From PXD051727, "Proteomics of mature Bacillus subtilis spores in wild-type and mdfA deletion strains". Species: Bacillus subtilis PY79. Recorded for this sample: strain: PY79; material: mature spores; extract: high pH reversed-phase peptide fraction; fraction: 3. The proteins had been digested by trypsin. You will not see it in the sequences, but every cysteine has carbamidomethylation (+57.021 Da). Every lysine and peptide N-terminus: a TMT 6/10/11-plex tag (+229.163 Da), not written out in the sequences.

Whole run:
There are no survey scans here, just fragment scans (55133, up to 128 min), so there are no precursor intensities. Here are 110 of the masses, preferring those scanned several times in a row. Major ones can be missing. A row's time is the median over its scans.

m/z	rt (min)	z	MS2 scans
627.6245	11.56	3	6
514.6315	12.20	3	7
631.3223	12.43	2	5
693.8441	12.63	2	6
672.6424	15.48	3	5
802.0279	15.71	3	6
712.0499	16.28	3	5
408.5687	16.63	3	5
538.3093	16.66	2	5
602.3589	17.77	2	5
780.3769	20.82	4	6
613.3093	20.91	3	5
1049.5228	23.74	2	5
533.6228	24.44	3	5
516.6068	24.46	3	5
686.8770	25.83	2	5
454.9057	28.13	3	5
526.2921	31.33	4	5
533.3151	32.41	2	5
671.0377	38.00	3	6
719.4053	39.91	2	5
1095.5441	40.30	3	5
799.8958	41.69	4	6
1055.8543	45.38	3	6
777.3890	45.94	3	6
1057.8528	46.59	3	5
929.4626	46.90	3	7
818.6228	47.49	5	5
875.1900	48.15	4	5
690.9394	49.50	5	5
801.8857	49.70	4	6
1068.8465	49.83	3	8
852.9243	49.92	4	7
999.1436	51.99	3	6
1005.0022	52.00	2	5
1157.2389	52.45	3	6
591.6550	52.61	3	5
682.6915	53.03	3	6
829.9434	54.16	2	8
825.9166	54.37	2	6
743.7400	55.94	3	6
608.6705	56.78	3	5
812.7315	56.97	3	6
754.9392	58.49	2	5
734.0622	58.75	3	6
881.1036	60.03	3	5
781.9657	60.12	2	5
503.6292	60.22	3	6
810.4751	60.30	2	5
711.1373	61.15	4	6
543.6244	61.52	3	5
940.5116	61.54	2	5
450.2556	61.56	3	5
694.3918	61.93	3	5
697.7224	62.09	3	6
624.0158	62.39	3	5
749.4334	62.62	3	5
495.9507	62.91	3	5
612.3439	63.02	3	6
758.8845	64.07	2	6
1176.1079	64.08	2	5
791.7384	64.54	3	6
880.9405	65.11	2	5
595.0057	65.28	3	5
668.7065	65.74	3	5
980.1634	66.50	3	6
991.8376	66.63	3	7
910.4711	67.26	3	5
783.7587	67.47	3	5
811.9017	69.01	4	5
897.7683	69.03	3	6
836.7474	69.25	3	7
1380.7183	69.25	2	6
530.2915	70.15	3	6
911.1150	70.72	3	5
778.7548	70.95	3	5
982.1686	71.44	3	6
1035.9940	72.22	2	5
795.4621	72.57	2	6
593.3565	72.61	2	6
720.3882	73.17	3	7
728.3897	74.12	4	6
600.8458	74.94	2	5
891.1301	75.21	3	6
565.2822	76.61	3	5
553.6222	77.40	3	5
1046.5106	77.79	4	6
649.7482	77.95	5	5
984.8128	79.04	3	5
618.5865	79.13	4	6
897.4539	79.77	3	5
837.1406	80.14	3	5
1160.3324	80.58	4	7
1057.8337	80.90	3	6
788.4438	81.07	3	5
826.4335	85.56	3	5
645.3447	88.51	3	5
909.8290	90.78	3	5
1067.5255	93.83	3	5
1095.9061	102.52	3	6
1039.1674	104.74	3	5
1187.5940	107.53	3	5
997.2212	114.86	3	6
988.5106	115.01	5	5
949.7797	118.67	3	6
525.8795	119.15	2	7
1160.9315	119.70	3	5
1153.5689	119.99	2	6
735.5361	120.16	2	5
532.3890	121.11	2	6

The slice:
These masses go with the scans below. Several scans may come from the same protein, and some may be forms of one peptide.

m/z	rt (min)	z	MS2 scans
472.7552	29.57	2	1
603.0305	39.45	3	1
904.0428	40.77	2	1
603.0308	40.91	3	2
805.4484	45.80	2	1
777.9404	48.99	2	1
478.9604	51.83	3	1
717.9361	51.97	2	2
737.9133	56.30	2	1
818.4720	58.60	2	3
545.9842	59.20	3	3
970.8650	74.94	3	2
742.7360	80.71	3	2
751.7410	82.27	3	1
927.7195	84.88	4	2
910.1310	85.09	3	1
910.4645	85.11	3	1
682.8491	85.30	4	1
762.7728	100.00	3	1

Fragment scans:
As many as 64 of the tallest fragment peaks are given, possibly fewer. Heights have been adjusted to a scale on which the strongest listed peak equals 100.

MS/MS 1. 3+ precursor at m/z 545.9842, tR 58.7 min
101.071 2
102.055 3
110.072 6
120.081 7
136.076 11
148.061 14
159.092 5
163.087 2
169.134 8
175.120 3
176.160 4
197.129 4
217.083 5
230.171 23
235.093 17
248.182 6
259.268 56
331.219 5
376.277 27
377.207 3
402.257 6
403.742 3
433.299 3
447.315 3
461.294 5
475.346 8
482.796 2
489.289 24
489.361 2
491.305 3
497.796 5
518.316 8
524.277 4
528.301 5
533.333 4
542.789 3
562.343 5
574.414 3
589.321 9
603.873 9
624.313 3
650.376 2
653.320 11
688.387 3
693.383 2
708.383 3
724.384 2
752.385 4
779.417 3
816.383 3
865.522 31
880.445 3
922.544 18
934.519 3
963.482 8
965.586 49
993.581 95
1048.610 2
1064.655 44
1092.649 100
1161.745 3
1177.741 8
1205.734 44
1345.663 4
Suggested sequence: KYDGAVLPVSE [99%]
From: Methionine-binding lipoprotein MetQ (metQ, O32167)
Fragment annotation: 1092.649: b6 | 993.581: b5 | 965.586: a5 | 1205.734: b7 | 1064.655: a6 | 865.522: b3 | 230.171: tag ion | 922.544: b4 | 235.093: y2 | 148.061: y1 | 136.076: immonium Y | 1177.741: a7 | 169.134: internal PV-CO | 217.083: y2-H2O | 197.129: internal PV | 102.055: immonium E

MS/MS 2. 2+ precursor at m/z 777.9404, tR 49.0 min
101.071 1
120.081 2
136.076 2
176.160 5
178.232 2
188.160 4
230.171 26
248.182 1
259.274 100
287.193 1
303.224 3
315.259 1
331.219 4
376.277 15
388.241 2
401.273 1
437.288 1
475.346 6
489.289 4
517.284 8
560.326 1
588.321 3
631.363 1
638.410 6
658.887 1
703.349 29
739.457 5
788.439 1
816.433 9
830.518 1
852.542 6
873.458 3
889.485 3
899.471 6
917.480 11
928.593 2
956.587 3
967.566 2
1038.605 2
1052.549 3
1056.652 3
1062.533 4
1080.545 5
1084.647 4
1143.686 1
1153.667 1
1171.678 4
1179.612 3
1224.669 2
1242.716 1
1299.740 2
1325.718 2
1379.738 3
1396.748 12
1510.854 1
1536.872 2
Suggested sequence: TGEADLTYVK [99%]
From: UDP-glucose 6-dehydrogenase TuaD (tuaD, O32271)
Fragment annotation: 703.349: b5 | 230.171: tag ion | 376.277: y1 | 917.480: b7 | 816.433: b6 | 517.284: b3 | 475.346: y2 | 638.410: y3 | 852.542: y5 | 899.471: b7-H2O | 1080.545: b8 | 739.457: y4 | 489.289: a3 | 331.219: b1 | 1062.533: b8-H2O | 1179.612: b9 | 1052.549: a8 | 588.321: b4 | 303.224: a1 | 889.485: a7 | 388.241: b2 | 967.566: y6 | 1224.669: y9 | 136.076: immonium Y | 1038.605: y7 | 788.439: a6 | 560.326: a4

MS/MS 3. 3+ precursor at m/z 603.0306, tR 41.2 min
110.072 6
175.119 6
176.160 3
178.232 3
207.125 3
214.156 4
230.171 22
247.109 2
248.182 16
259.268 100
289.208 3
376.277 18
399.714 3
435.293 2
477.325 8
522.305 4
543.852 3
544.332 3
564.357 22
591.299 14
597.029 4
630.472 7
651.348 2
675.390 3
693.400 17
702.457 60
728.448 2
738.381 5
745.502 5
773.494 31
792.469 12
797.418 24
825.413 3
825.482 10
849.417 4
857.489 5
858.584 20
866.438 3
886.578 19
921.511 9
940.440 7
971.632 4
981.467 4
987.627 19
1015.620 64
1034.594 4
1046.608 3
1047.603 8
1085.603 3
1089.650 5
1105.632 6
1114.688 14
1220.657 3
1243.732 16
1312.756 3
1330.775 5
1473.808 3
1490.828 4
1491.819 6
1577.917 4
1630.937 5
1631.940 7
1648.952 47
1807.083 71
Suggested sequence: KDAIEVESTK [99%]
From: Methionine-binding lipoprotein MetQ (metQ, O32167)
Fragment annotation: 1807.083: p | 1015.620: b5 | 702.457: b2 | 773.494: b3 | 230.171: tag ion | 564.357: y3 | 858.584: a4 | 987.627: a5 | 886.578: b4 | 376.277: y1 | 693.400: y4 | 1243.732: b7 | 1114.688: b6 | 792.469: y5 | 921.511: y6 | 477.325: y2 | 1105.632: y8 | 745.502: a3 | 1330.775: b8 | 597.029: p-H2O+++ | 1034.594: y7 | 675.390: y4-H2O | 1312.756: b8-H2O | 1220.657: y9

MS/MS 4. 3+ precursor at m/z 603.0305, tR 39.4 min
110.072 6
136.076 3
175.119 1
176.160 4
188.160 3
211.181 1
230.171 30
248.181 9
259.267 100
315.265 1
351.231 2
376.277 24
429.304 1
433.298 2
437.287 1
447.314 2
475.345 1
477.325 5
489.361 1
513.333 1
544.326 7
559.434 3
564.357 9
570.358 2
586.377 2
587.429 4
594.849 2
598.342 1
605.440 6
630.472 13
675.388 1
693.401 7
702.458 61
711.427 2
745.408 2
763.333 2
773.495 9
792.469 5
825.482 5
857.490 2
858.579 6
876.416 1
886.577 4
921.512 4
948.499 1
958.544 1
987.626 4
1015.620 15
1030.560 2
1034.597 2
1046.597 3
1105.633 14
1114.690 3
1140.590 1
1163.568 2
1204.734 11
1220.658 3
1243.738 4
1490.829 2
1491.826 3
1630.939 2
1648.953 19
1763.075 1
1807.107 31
The same precursor as scan 3, but 2 min earlier. Recurring here: scan 3's y2, y3, y4, y5, y6, y7, y8 and y9.
Suggested sequence: KDAIEVESTK [99%]
From: Methionine-binding lipoprotein MetQ (metQ, O32167)
Fragment annotation: 702.458: b2 | 230.171: tag ion | 376.277: y1 | 1015.620: b5 | 1105.633: y8 | 773.495: b3 | 564.357: y3 | 693.401: y4 | 858.579: a4 | 477.325: y2 | 792.469: y5 | 886.577: b4 | 587.429: b1 | 987.626: a5 | 1243.738: b7 | 921.512: y6 | 1114.690: b6 | 559.434: a1 | 1220.658: y9 | 1034.597: y7 | 675.388: y4-H2O

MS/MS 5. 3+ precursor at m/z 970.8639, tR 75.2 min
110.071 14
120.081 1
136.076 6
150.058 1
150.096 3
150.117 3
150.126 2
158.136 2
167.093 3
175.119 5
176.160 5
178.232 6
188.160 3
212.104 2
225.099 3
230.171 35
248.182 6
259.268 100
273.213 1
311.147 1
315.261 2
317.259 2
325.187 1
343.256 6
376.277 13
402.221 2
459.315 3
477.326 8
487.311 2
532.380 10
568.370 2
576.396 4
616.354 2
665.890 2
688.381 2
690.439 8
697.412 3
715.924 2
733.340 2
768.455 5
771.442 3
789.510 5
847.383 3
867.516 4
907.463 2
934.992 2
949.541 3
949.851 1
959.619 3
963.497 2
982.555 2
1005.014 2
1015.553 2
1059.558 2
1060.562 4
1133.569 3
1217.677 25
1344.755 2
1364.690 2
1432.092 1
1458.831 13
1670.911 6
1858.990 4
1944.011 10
Suggested sequence: SGLEKEDLQM(+15.99)ESEGIVNVTK isolated at M+1 [90%]
From: Uncharacterized protein YmaD (ymaD, O31790)
Fragment annotation: 230.171: tag ion | 1217.677: b7 | 376.277: y1 | 1458.831: b9 | 1944.011: b14-CH4SO | 477.326: y2 | 690.439: y4 | 1670.911: b11-CH4SO | 789.510: y5 | 576.396: y3 | 959.619: y7 | 459.315: a3 | 665.890: b8++ | 616.354: b4 | 487.311: b3
Probable second peptide in the scan: LPQEAVNHQETYLNQDELTSHIQAYDEQM(+15.99)SEYM(+15.99)NKR, charge 5, m/z 969.46; its peaks: 175.119: y1 | 532.380: y2 | 568.370: b3 | 697.412: b4 | 768.455: b5 | 867.516: b6

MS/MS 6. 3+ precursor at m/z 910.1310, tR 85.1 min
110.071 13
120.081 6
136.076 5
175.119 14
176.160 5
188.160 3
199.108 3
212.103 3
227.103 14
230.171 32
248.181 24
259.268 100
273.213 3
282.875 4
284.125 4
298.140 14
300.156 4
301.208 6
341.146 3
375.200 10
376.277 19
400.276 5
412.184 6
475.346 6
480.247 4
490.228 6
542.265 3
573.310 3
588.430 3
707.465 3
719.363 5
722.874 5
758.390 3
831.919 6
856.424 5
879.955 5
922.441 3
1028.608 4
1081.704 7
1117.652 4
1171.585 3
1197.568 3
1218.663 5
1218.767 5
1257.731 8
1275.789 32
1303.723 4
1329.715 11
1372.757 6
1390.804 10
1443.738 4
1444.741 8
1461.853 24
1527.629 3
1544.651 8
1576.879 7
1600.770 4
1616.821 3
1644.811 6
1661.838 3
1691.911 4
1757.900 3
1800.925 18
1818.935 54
Suggested sequence: EVDANYFQHIPYLEQEM(+15.99)K [60%]
From: Methionine-binding lipoprotein MetQ (metQ, O32167), if the peptide is right
Fragment annotation: 230.171: tag ion | 376.277: y1 | 110.071: immonium H | 120.081: immonium F | 136.076: immonium Y | 1218.663: y8-CH4SO | 719.363: y15+++ | 758.390: b5 | 573.310: b3

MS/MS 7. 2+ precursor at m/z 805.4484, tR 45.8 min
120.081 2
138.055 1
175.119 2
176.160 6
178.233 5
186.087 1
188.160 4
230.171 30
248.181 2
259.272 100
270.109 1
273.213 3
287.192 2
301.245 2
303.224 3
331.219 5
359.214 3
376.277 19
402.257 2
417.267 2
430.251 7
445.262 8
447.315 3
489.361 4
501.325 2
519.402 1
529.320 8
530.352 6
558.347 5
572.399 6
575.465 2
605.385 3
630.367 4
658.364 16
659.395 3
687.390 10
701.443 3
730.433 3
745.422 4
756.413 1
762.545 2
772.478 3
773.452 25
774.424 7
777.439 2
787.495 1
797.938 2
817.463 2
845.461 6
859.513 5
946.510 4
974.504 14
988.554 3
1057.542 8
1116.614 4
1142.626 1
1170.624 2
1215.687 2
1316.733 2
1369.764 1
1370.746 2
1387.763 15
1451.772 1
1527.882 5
Suggested sequence: TNLESAEM(+15.99)IK [99%]
From: UDP-glucose 6-dehydrogenase TuaD (tuaD, O32271)
Fragment annotation: 230.171: tag ion | 773.452: p-CH4SO++ | 376.277: y1 | 974.504: b7 | 687.390: b4 | 445.262: b2 | 1057.542: b8-CH4SO | 774.424: b5 | 572.399: y3-CH4SO | 530.352: a3 | 845.461: b6 | 859.513: y6-CH4SO | 331.219: b1 | 558.347: b3 | 489.361: y2 | 946.510: a7 | 988.554: y7-CH4SO | 701.443: y4-CH4SO | 772.478: y5-CH4SO | 659.395: a4 | 303.224: a1 | 1215.687: y9-CH4SO | 817.463: a6 | 1170.624: b9-CH4SO | 417.267: a2 | 756.413: b5-H2O

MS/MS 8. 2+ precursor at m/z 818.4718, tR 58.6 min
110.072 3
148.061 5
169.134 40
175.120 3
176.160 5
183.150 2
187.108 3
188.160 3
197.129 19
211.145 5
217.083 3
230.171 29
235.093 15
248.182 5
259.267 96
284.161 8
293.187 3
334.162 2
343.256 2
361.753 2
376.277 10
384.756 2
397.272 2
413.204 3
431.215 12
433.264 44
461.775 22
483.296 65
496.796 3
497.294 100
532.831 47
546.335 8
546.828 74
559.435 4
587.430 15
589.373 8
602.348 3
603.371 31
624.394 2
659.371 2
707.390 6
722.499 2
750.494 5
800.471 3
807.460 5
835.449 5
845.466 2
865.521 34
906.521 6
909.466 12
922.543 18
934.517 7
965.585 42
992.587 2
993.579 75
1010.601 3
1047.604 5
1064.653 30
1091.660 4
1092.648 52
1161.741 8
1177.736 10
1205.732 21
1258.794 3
The same neutral mass as scan 1, at another charge and at about the same time. The peaks in common include scan 1's b3, b4, b5, b6, b7, y1 and y2.
Suggested sequence: KYDGAVLPVSE [99%]
From: Methionine-binding lipoprotein MetQ (metQ, O32167)
Fragment annotation: 497.294: b5++ | 993.579: b5 | 546.828: b6++ | 1092.648: b6 | 965.585: a5 | 169.134: internal PV-CO | 865.521: b3 | 603.371: b7++ | 1064.653: a6 | 230.171: tag ion | 1205.732: b7 | 197.129: internal PV | 922.543: b4 | 587.430: b1 | 235.093: y2 | 431.215: y4 | 1177.736: a7 | 284.161: internal PVS | 750.494: b2 | 211.145: internal LP | 148.061: y1 | 559.435: a1 | 217.083: y2-H2O | 187.108: internal VS | 413.204: y4-H2O | 722.499: a2 | 334.162: y3 | 183.150: internal LP-CO

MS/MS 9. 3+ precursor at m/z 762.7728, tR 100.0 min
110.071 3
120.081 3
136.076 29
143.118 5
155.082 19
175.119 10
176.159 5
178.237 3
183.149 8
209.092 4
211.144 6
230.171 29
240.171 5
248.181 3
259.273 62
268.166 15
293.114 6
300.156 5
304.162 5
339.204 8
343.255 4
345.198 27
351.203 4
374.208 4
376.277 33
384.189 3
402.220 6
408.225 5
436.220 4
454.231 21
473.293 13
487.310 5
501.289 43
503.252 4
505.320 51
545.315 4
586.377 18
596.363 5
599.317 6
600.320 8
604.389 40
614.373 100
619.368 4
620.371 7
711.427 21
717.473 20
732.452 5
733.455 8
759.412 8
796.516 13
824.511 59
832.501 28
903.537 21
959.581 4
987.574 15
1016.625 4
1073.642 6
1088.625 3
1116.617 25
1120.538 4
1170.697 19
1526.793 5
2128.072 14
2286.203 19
Suggested sequence: N(+0.98)GVIPIYEPGLADLVEK [99%]
From: UDP-glucose 6-dehydrogenase TuaD (tuaD, O32271)
Fragment annotation: 614.373: b4 | 824.511: b6 | 505.320: y2 | 501.289: b3 | 604.389: y3 | 376.277: y1 | 136.076: immonium Y | 230.171: tag ion | 832.501: y5 | 345.198: b1 | 1116.617: b8 | 711.427: b5 | 903.537: y6 | 454.231: internal PGLAD | 717.473: y4 | 1170.697: y9 | 155.082: internal PG | 586.377: y3-H2O | 268.166: internal PGL | 987.574: b7 | 473.293: a3 | 796.516: a6 | 183.149: internal IP-CO | 339.204: internal PGLA | 402.220: b2 | 1073.642: y8 | 293.114: internal YE | 211.144: internal IP | 596.363: b4-H2O | 300.156: internal LAD | 487.310: y2-H2O | 959.581: a7 | 1016.625: y7 | 503.252: internal PIYE | 374.208: internal PIY | 1088.625: a8

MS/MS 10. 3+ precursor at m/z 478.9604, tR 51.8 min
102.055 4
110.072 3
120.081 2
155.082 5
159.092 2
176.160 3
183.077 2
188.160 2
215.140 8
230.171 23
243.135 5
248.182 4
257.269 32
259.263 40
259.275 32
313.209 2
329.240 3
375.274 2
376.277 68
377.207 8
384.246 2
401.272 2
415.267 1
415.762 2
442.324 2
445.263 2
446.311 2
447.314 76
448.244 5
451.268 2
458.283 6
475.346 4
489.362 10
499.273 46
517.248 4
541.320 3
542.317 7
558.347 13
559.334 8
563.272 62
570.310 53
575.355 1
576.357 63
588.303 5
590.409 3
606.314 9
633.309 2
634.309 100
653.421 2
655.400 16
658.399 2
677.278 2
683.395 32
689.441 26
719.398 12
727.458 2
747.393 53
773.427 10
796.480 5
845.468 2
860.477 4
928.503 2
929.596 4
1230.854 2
Suggested sequence: VETVDATLK isolated at M+1 [90%]
From: Methionine-binding lipoprotein MetQ (metQ, O32167)
Fragment annotation: 376.277: y1 | 230.171: tag ion | 773.427: b5 | 489.362: y2 | 559.334: b3 | 458.283: b2 | 102.055: immonium E | 329.240: b1 | 541.320: b3-H2O | 590.409: y3 | 658.399: b4

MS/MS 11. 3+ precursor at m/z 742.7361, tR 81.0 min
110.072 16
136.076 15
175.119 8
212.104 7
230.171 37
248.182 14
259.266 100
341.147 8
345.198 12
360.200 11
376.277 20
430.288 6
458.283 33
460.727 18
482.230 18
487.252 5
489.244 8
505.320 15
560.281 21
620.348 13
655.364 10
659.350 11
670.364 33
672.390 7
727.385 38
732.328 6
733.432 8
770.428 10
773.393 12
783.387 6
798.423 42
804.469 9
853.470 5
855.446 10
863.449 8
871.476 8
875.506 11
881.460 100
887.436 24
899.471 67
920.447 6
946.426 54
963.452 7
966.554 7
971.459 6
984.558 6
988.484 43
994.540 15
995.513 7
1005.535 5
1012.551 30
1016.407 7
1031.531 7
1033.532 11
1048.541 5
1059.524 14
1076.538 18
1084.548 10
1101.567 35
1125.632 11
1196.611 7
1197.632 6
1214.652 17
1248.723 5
Suggested sequence: DLPDGATIILTNNVAEQGR [99%]
From: Methionine-binding lipoprotein MetQ (metQ, O32167)
Fragment annotation: 881.460: b7-H2O | 899.471: b7 | 988.484: y9 | 798.423: b6 | 727.385: b5 | 230.171: tag ion | 1101.567: y10 | 458.283: b2 | 670.364: b4 | 1012.551: b8 | 887.436: y8 | 560.281: y5 | 1214.652: y11 | 994.540: b8-H2O | 345.198: b1 | 773.393: y7 | 1125.632: b9 | 360.200: y3 | 659.350: y6 | 655.364: y12-H2O++ | 770.428: a6 | 1084.548: y10-NH3 | 489.244: y4 | 175.119: y1 | 341.147: internal PDGA | 871.476: a7 | 971.459: y9-NH3 | 984.558: a8 | 430.288: a2 | 1197.632: y11-NH3

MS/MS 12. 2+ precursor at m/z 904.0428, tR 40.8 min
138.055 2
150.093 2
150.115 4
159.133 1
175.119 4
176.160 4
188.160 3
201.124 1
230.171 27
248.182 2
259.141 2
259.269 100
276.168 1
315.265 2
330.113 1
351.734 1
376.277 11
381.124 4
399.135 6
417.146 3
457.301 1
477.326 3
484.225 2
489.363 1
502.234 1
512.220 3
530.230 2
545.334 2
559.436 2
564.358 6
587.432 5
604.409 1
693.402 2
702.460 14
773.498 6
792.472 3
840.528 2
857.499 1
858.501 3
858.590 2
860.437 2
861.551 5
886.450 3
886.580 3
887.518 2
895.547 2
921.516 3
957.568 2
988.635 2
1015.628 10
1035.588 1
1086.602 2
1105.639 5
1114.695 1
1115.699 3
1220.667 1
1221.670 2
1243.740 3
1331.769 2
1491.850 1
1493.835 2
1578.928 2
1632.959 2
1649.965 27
Same neutral mass as scan 3, at another charge and at about the same time. The peaks in common include scan 3's y1, y2, y3, y4, y5, y6, y8 and y9.
Suggested sequence: KDAIEVESTK [99%]
From: Methionine-binding lipoprotein MetQ (metQ, O32167)
Fragment annotation: 230.171: tag ion | 702.460: b2 | 376.277: y1 | 1015.628: b5 | 564.358: y3 | 773.498: b3 | 587.432: b1 | 1105.639: y8 | 792.472: y5 | 886.580: b4 | 1243.740: b7 | 477.326: y2 | 921.516: y6 | 693.402: y4 | 858.590: a4 | 559.436: a1 | 1221.670: y9 isotope | 1220.667: y9 | 1114.695: b6

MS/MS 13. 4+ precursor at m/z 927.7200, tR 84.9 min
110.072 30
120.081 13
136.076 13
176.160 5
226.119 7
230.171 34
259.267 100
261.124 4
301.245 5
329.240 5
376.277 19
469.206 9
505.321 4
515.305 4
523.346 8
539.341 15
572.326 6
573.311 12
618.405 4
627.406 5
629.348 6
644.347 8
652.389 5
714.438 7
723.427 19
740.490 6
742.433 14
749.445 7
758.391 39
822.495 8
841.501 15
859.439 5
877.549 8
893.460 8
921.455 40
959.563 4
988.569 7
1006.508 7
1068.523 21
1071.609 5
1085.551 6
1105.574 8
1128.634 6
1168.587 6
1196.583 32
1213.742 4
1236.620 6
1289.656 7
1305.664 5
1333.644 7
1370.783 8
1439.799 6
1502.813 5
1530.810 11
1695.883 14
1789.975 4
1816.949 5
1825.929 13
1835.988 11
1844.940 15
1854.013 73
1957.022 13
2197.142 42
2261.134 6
Suggested sequence: EVDANYFQHIPYLEQEM(+15.99)KENTDYK [90%]
From: Methionine-binding lipoprotein MetQ (metQ, O32167)
Fragment annotation: 921.455: b6 | 758.391: b5 | 230.171: tag ion | 1196.583: b8 | 110.072: immonium H | 1068.523: b7 | 376.277: y1 | 539.341: y2 | 120.081: immonium F | 136.076: immonium Y | 573.311: b3 | 644.347: b4 | 893.460: a6 | 1333.644: b9 | 1236.620: p+++ | 1168.587: a8
Probable second peptide in the scan: QVDGIVFM(+15.99)GGNITDEHVAEFK, charge 3, m/z 927.49; its peaks: 523.346: y2 | 572.326: b3 | 629.348: b4 | 652.389: y3 | 723.427: y4 | 742.433: b5 | 822.495: y5 | 841.501: b6 | 988.569: b7

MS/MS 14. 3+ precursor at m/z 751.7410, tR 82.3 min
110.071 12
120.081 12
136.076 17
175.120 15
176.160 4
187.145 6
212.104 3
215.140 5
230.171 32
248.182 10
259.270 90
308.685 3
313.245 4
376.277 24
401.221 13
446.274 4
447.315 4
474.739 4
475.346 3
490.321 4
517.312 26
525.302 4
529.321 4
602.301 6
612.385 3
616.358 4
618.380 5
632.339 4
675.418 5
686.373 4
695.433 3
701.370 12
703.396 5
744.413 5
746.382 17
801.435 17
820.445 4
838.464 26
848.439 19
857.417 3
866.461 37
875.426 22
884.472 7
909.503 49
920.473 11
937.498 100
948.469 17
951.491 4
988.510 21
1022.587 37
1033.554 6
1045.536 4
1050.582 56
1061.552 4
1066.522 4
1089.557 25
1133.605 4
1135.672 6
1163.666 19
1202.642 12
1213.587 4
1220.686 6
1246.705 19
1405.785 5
Suggested sequence: RTESYAILTLENDAATVR isolated at M+1 [90%]
From: Probable metallophosphoesterase YsnB (ysnB, P94559)
Fragment annotation: 937.498: b6 | 1050.582: b7 | 909.503: a6 | 1022.587: a7 | 866.461: b5 | 230.171: tag ion | 838.464: a5 | 517.312: y5 | 1089.557: y10 | 875.426: y8 | 988.510: y9 | 1163.666: b8 | 1246.705: b9-H2O | 136.076: immonium Y | 746.382: y7 | 175.120: y1 | 1202.642: y11 | 920.473: b6-NH3 | 1033.554: b7-NH3 | 187.145: internal LT-CO | 1135.672: a8 | 703.396: b4 | 215.140: internal LT | 632.339: y6 | 616.358: b3 | 686.373: b4-NH3 | 446.274: y4 | 308.685: b3++ | 857.417: y8-H2O

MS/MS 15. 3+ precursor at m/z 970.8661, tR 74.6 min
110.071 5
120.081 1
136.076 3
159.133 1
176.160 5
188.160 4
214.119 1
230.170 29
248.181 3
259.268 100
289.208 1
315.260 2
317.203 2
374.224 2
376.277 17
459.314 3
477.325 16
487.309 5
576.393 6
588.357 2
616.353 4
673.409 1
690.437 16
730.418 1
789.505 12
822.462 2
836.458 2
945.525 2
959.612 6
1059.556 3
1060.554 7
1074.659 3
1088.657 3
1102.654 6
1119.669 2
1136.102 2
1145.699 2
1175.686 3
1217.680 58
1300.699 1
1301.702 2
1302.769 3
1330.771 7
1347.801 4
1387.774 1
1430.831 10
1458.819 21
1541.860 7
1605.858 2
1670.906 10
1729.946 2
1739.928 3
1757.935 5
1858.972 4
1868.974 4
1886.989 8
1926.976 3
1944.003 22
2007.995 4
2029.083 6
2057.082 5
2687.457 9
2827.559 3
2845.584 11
Suggested sequence: SGLEKEDLQM(+15.99)ESEGIVNVTK isolated at M+1 [90%]
From: Uncharacterized protein YmaD (ymaD, O31790)
Fragment annotation: 1217.680: b7 | 230.170: tag ion | 1944.003: b14-CH4SO | 1458.819: b9 | 376.277: y1 | 477.325: y2 | 690.437: y4 | 789.505: y5 | 1670.906: b11-CH4SO | 1430.831: a9 | 1886.989: b13-CH4SO | 1330.771: b8 | 1541.860: b10-CH4SO | 576.393: y3 | 959.612: y7 | 1102.654: b6 | 2057.082: b15-CH4SO | 1757.935: b12-CH4SO | 487.309: b3 | 616.353: b4 | 2007.995: b14 | 1175.686: y9 | 1074.659: a6 | 1302.769: a8 | 459.314: a3 | 1088.657: y8 | 317.203: b1 | 1605.858: b10 | 588.357: a4 | 374.224: b2 | 673.409: y4-NH3 | 1387.774: y11-CH4SO | 289.208: a1

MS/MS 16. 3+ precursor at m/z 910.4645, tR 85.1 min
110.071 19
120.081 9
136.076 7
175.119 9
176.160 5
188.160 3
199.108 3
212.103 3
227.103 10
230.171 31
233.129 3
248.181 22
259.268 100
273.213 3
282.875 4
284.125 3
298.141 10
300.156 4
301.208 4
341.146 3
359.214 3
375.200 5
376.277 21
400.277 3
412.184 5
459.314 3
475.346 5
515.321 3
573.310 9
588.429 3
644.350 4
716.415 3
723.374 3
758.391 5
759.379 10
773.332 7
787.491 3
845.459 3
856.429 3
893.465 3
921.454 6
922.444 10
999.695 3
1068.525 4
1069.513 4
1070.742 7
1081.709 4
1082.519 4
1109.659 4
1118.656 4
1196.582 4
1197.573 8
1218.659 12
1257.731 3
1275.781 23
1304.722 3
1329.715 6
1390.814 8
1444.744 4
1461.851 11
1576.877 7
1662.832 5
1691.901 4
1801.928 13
Suggested sequence: EVDANYFQHIPYLEQEM(+15.99)K isolated at M+1 [75%]
From: Methionine-binding lipoprotein MetQ (metQ, O32167), if the peptide is right
Fragment annotation: 230.171: tag ion | 376.277: y1 | 110.071: immonium H | 1801.928: b13-H2O | 1218.659: y8-CH4SO | 573.310: b3 | 120.081: immonium F | 136.076: immonium Y | 921.454: b6 | 758.391: b5 | 1196.582: b8 | 1068.525: b7 | 644.350: b4 | 359.214: b1 | 845.459: y5-CH4SO | 893.465: a6 | 716.415: y4-CH4SO | 459.314: y2-CH4SO

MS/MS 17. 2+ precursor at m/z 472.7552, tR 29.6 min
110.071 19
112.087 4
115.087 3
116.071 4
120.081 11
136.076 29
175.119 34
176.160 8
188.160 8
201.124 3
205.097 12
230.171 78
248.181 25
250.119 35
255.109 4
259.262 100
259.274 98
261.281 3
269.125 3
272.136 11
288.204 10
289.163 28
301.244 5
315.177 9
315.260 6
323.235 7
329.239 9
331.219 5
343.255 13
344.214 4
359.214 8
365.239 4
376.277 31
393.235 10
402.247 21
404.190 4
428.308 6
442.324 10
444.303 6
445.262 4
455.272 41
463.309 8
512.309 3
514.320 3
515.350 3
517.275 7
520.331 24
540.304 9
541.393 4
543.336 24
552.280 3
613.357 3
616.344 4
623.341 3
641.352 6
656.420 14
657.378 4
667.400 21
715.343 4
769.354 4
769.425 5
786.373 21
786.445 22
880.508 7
Suggested sequence: no reliable match

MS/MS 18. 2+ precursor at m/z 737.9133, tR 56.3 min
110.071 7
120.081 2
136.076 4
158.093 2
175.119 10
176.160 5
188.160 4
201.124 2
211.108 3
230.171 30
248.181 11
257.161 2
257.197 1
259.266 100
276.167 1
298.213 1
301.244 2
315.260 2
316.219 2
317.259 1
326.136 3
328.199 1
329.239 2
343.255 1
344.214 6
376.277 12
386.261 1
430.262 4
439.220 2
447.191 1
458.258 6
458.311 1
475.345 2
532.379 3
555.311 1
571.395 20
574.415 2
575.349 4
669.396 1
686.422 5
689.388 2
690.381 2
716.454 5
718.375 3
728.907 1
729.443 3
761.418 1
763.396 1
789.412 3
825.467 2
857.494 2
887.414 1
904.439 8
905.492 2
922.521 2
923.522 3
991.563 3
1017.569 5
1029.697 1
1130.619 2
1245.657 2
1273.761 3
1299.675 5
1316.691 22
Suggested sequence: NNPYAN(+0.98)IIAVR [99%]
From: Methionine-binding lipoprotein MetQ (metQ, O32167)
Fragment annotation: 230.171: tag ion | 571.395: y5 | 175.119: y1 | 904.439: b6 | 344.214: b1 | 458.258: b2 | 1017.569: y9 | 686.422: y6 | 136.076: immonium Y | 430.262: a2 | 789.412: b5 | 718.375: b4 | 316.219: a1 | 158.093: y1-NH3 | 257.161: y2-NH3 | 1130.619: b8 | 690.381: a4 | 458.311: y4 | 298.213: internal IIA | 328.199: y3-NH3 | 887.414: b6-NH3 | 728.907: p-H2O++ | 761.418: a5 | 669.396: y6-NH3 | 447.191: internal PYAN(+0.98) | 555.311: b3

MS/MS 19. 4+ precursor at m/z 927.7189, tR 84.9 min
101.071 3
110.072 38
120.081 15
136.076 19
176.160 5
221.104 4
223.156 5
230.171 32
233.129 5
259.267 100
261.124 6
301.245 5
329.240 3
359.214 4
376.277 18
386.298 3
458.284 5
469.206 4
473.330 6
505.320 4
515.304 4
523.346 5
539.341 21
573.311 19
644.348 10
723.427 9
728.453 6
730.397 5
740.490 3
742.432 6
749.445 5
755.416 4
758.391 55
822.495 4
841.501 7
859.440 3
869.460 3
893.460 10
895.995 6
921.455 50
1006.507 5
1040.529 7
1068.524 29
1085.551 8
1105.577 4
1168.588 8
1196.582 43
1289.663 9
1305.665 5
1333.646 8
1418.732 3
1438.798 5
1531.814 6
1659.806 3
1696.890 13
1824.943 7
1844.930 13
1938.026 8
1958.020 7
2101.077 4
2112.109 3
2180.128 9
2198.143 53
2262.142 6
Same precursor as scan 13 and at about the same time. Recurring here: scan 13's b4, b5, b6, b7, b8, b9, y1 and y2.
Suggested sequence: EVDANYFQHIPYLEQEM(+15.99)KENTDYK [99%]
From: Methionine-binding lipoprotein MetQ (metQ, O32167)
Fragment annotation: 758.391: b5 | 2198.143: y14-CH4SO | 921.455: b6 | 1196.582: b8 | 110.072: immonium H | 230.171: tag ion | 1068.524: b7 | 539.341: y2 | 136.076: immonium Y | 573.311: b3 | 376.277: y1 | 120.081: immonium F | 644.348: b4 | 893.460: a6 | 1938.026: y12-CH4SO | 1333.646: b9 | 1168.588: a8 | 1824.943: y11-CH4SO | 1040.529: a7 | 2262.142: y14 | 261.124: internal PY | 233.129: internal PY-CO | 1438.798: y8-CH4SO | 458.284: b2 | 730.397: a5 | 359.214: b1 | 755.416: y4 | 101.071: immonium Q | 869.460: y5
Probable second peptide in the scan: QVDGIVFM(+15.99)GGNITDEHVAEFK, charge 3, m/z 927.49; its peaks: 523.346: y2 | 723.427: y4 | 742.432: b5 | 822.495: y5 | 841.501: b6

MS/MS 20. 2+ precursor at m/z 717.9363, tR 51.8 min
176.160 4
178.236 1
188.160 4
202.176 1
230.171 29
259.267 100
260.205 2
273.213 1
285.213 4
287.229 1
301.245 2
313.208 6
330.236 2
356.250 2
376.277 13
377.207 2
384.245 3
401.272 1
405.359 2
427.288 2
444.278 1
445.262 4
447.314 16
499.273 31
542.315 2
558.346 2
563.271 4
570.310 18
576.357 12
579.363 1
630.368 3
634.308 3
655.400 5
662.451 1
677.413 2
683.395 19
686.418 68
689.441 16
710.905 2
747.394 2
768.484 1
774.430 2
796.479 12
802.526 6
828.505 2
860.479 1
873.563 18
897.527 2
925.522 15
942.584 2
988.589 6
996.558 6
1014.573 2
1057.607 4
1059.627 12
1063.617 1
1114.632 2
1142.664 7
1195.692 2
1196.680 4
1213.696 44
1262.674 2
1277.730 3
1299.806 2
Suggested sequence: no confident match

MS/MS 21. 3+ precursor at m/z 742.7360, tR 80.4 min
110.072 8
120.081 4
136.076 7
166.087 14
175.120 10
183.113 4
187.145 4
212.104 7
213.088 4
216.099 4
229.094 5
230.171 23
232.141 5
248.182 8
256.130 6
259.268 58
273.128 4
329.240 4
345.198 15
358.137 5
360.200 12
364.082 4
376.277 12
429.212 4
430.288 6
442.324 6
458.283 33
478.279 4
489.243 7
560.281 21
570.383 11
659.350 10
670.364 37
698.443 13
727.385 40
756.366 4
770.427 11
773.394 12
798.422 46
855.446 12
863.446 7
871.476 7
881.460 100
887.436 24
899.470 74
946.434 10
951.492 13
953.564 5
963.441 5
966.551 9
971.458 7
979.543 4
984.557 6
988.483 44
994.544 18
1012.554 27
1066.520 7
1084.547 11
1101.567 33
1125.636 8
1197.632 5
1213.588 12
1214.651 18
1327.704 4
The same precursor as scan 11. The peaks in common include that scan's y4, y5, y6, y7, y8, y9, y10 and y11.
Suggested sequence: DLPDGATIILTNNVAEQGR [99%]
From: Methionine-binding lipoprotein MetQ (metQ, O32167)
Fragment annotation: 881.460: b7-H2O | 899.470: b7 | 798.422: b6 | 988.483: y9 | 727.385: b5 | 670.364: b4 | 458.283: b2 | 1101.567: y10 | 1012.554: b8 | 887.436: y8 | 230.171: tag ion | 560.281: y5 | 1214.651: y11 | 994.544: b8-H2O | 345.198: b1 | 773.394: y7 | 360.200: y3 | 770.427: a6 | 1084.547: y10-NH3 | 659.350: y6 | 175.120: y1 | 1125.636: b9 | 971.458: y9-NH3 | 489.243: y4 | 871.476: a7 | 984.557: a8 | 430.288: a2 | 229.094: internal NN | 232.141: y2 | 1197.632: y11-NH3 | 429.212: internal TNNV | 756.366: y7-NH3 | 216.099: internal TN | 213.088: internal PD

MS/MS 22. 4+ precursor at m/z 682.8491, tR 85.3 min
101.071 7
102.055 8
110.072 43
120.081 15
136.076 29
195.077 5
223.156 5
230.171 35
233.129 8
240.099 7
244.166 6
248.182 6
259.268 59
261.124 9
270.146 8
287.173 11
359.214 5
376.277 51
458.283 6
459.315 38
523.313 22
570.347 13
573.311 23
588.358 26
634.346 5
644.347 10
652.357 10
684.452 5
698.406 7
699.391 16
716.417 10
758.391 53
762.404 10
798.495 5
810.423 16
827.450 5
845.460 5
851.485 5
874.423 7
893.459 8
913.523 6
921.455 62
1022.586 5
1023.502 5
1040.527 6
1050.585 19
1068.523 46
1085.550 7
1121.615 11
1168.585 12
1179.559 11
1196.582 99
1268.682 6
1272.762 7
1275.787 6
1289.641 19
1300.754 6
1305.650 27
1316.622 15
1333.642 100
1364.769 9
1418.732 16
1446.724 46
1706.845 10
Relative to scan 19, the neutral mass is about 979.48 Da lighter. The peaks in common include scan 19's b3, b4, b5, b6, b7, b8, b9 and y1.
Suggested sequence: EVDANYFQHIPYLEQEM(+15.99)K [99%]
From: Methionine-binding lipoprotein MetQ (metQ, O32167)
Fragment annotation: 1333.642: b9 | 1196.582: b8 | 921.455: b6 | 758.391: b5 | 376.277: y1 | 1446.724: b10 | 1068.523: b7 | 110.072: immonium H | 459.315: y2-CH4SO | 230.171: tag ion | 136.076: immonium Y | 1305.650: a9 | 588.358: y3-CH4SO | 573.311: b3 | 523.313: y2 | 1418.732: a10 | 1316.622: b9-NH3 | 120.081: immonium F | 1168.585: y7-NH3 | 1121.615: y7-CH4SO | 1179.559: b8-NH3 | 644.347: b4 | 1706.845: b12 | 652.357: y3 | 716.417: y4-CH4SO | 762.404: y4-H2O | 261.124: internal PY | 233.129: internal PY-CO | 102.055: immonium E | 893.459: a6 | 101.071: immonium Q | 458.283: b2 | 1040.527: a7 | 845.460: y5-CH4SO | 359.214: b1 | 634.346: y3-H2O

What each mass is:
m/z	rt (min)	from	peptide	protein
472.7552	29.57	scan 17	not assigned	-
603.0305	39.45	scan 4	KDAIEVESTK	metQ
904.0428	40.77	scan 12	KDAIEVESTK	metQ
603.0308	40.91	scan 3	KDAIEVESTK	metQ
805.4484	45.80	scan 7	TNLESAEM(+15.99)IK	tuaD
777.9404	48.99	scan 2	TGEADLTYVK	tuaD
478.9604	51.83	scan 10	VETVDATLK isolated at M+1	metQ
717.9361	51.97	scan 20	not assigned	-
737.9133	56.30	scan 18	NNPYAN(+0.98)IIAVR	metQ
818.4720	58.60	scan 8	KYDGAVLPVSE	metQ
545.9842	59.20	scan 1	KYDGAVLPVSE	metQ
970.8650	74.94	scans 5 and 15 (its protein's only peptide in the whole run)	SGLEKEDLQM(+15.99)ESEGIVNVTK isolated at M+1	ymaD (rests on one peptide)
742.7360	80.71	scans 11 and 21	DLPDGATIILTNNVAEQGR	metQ
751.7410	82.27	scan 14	RTESYAILTLENDAATVR isolated at M+1	ysnB
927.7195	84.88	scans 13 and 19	EVDANYFQHIPYLEQEM(+15.99)KENTDYK	metQ
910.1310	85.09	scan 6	EVDANYFQHIPYLEQEM(+15.99)K (uncertain)	metQ, if the peptide is right
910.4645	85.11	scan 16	EVDANYFQHIPYLEQEM(+15.99)K isolated at M+1 (uncertain)	metQ, if the peptide is right
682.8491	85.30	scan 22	EVDANYFQHIPYLEQEM(+15.99)K	metQ
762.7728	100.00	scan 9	N(+0.98)GVIPIYEPGLADLVEK	tuaD

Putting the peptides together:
- Scans 1, 3, 4, 8, 10, 11, 12, 13, 18, 19, 21 and 22: 7 peptides of Methionine-binding lipoprotein MetQ (metQ, O32167). These scans cover residues 79-102, 126-144, 161-169, 216-236 and 264-274 of its 274 residues. Scans 6 and 16 may belong here too.
- Scans 2, 7 and 9: 3 peptides of UDP-glucose 6-dehydrogenase TuaD (tuaD, O32271). These scans cover residues 42-58, 92-101 and 196-205 of its 461 residues.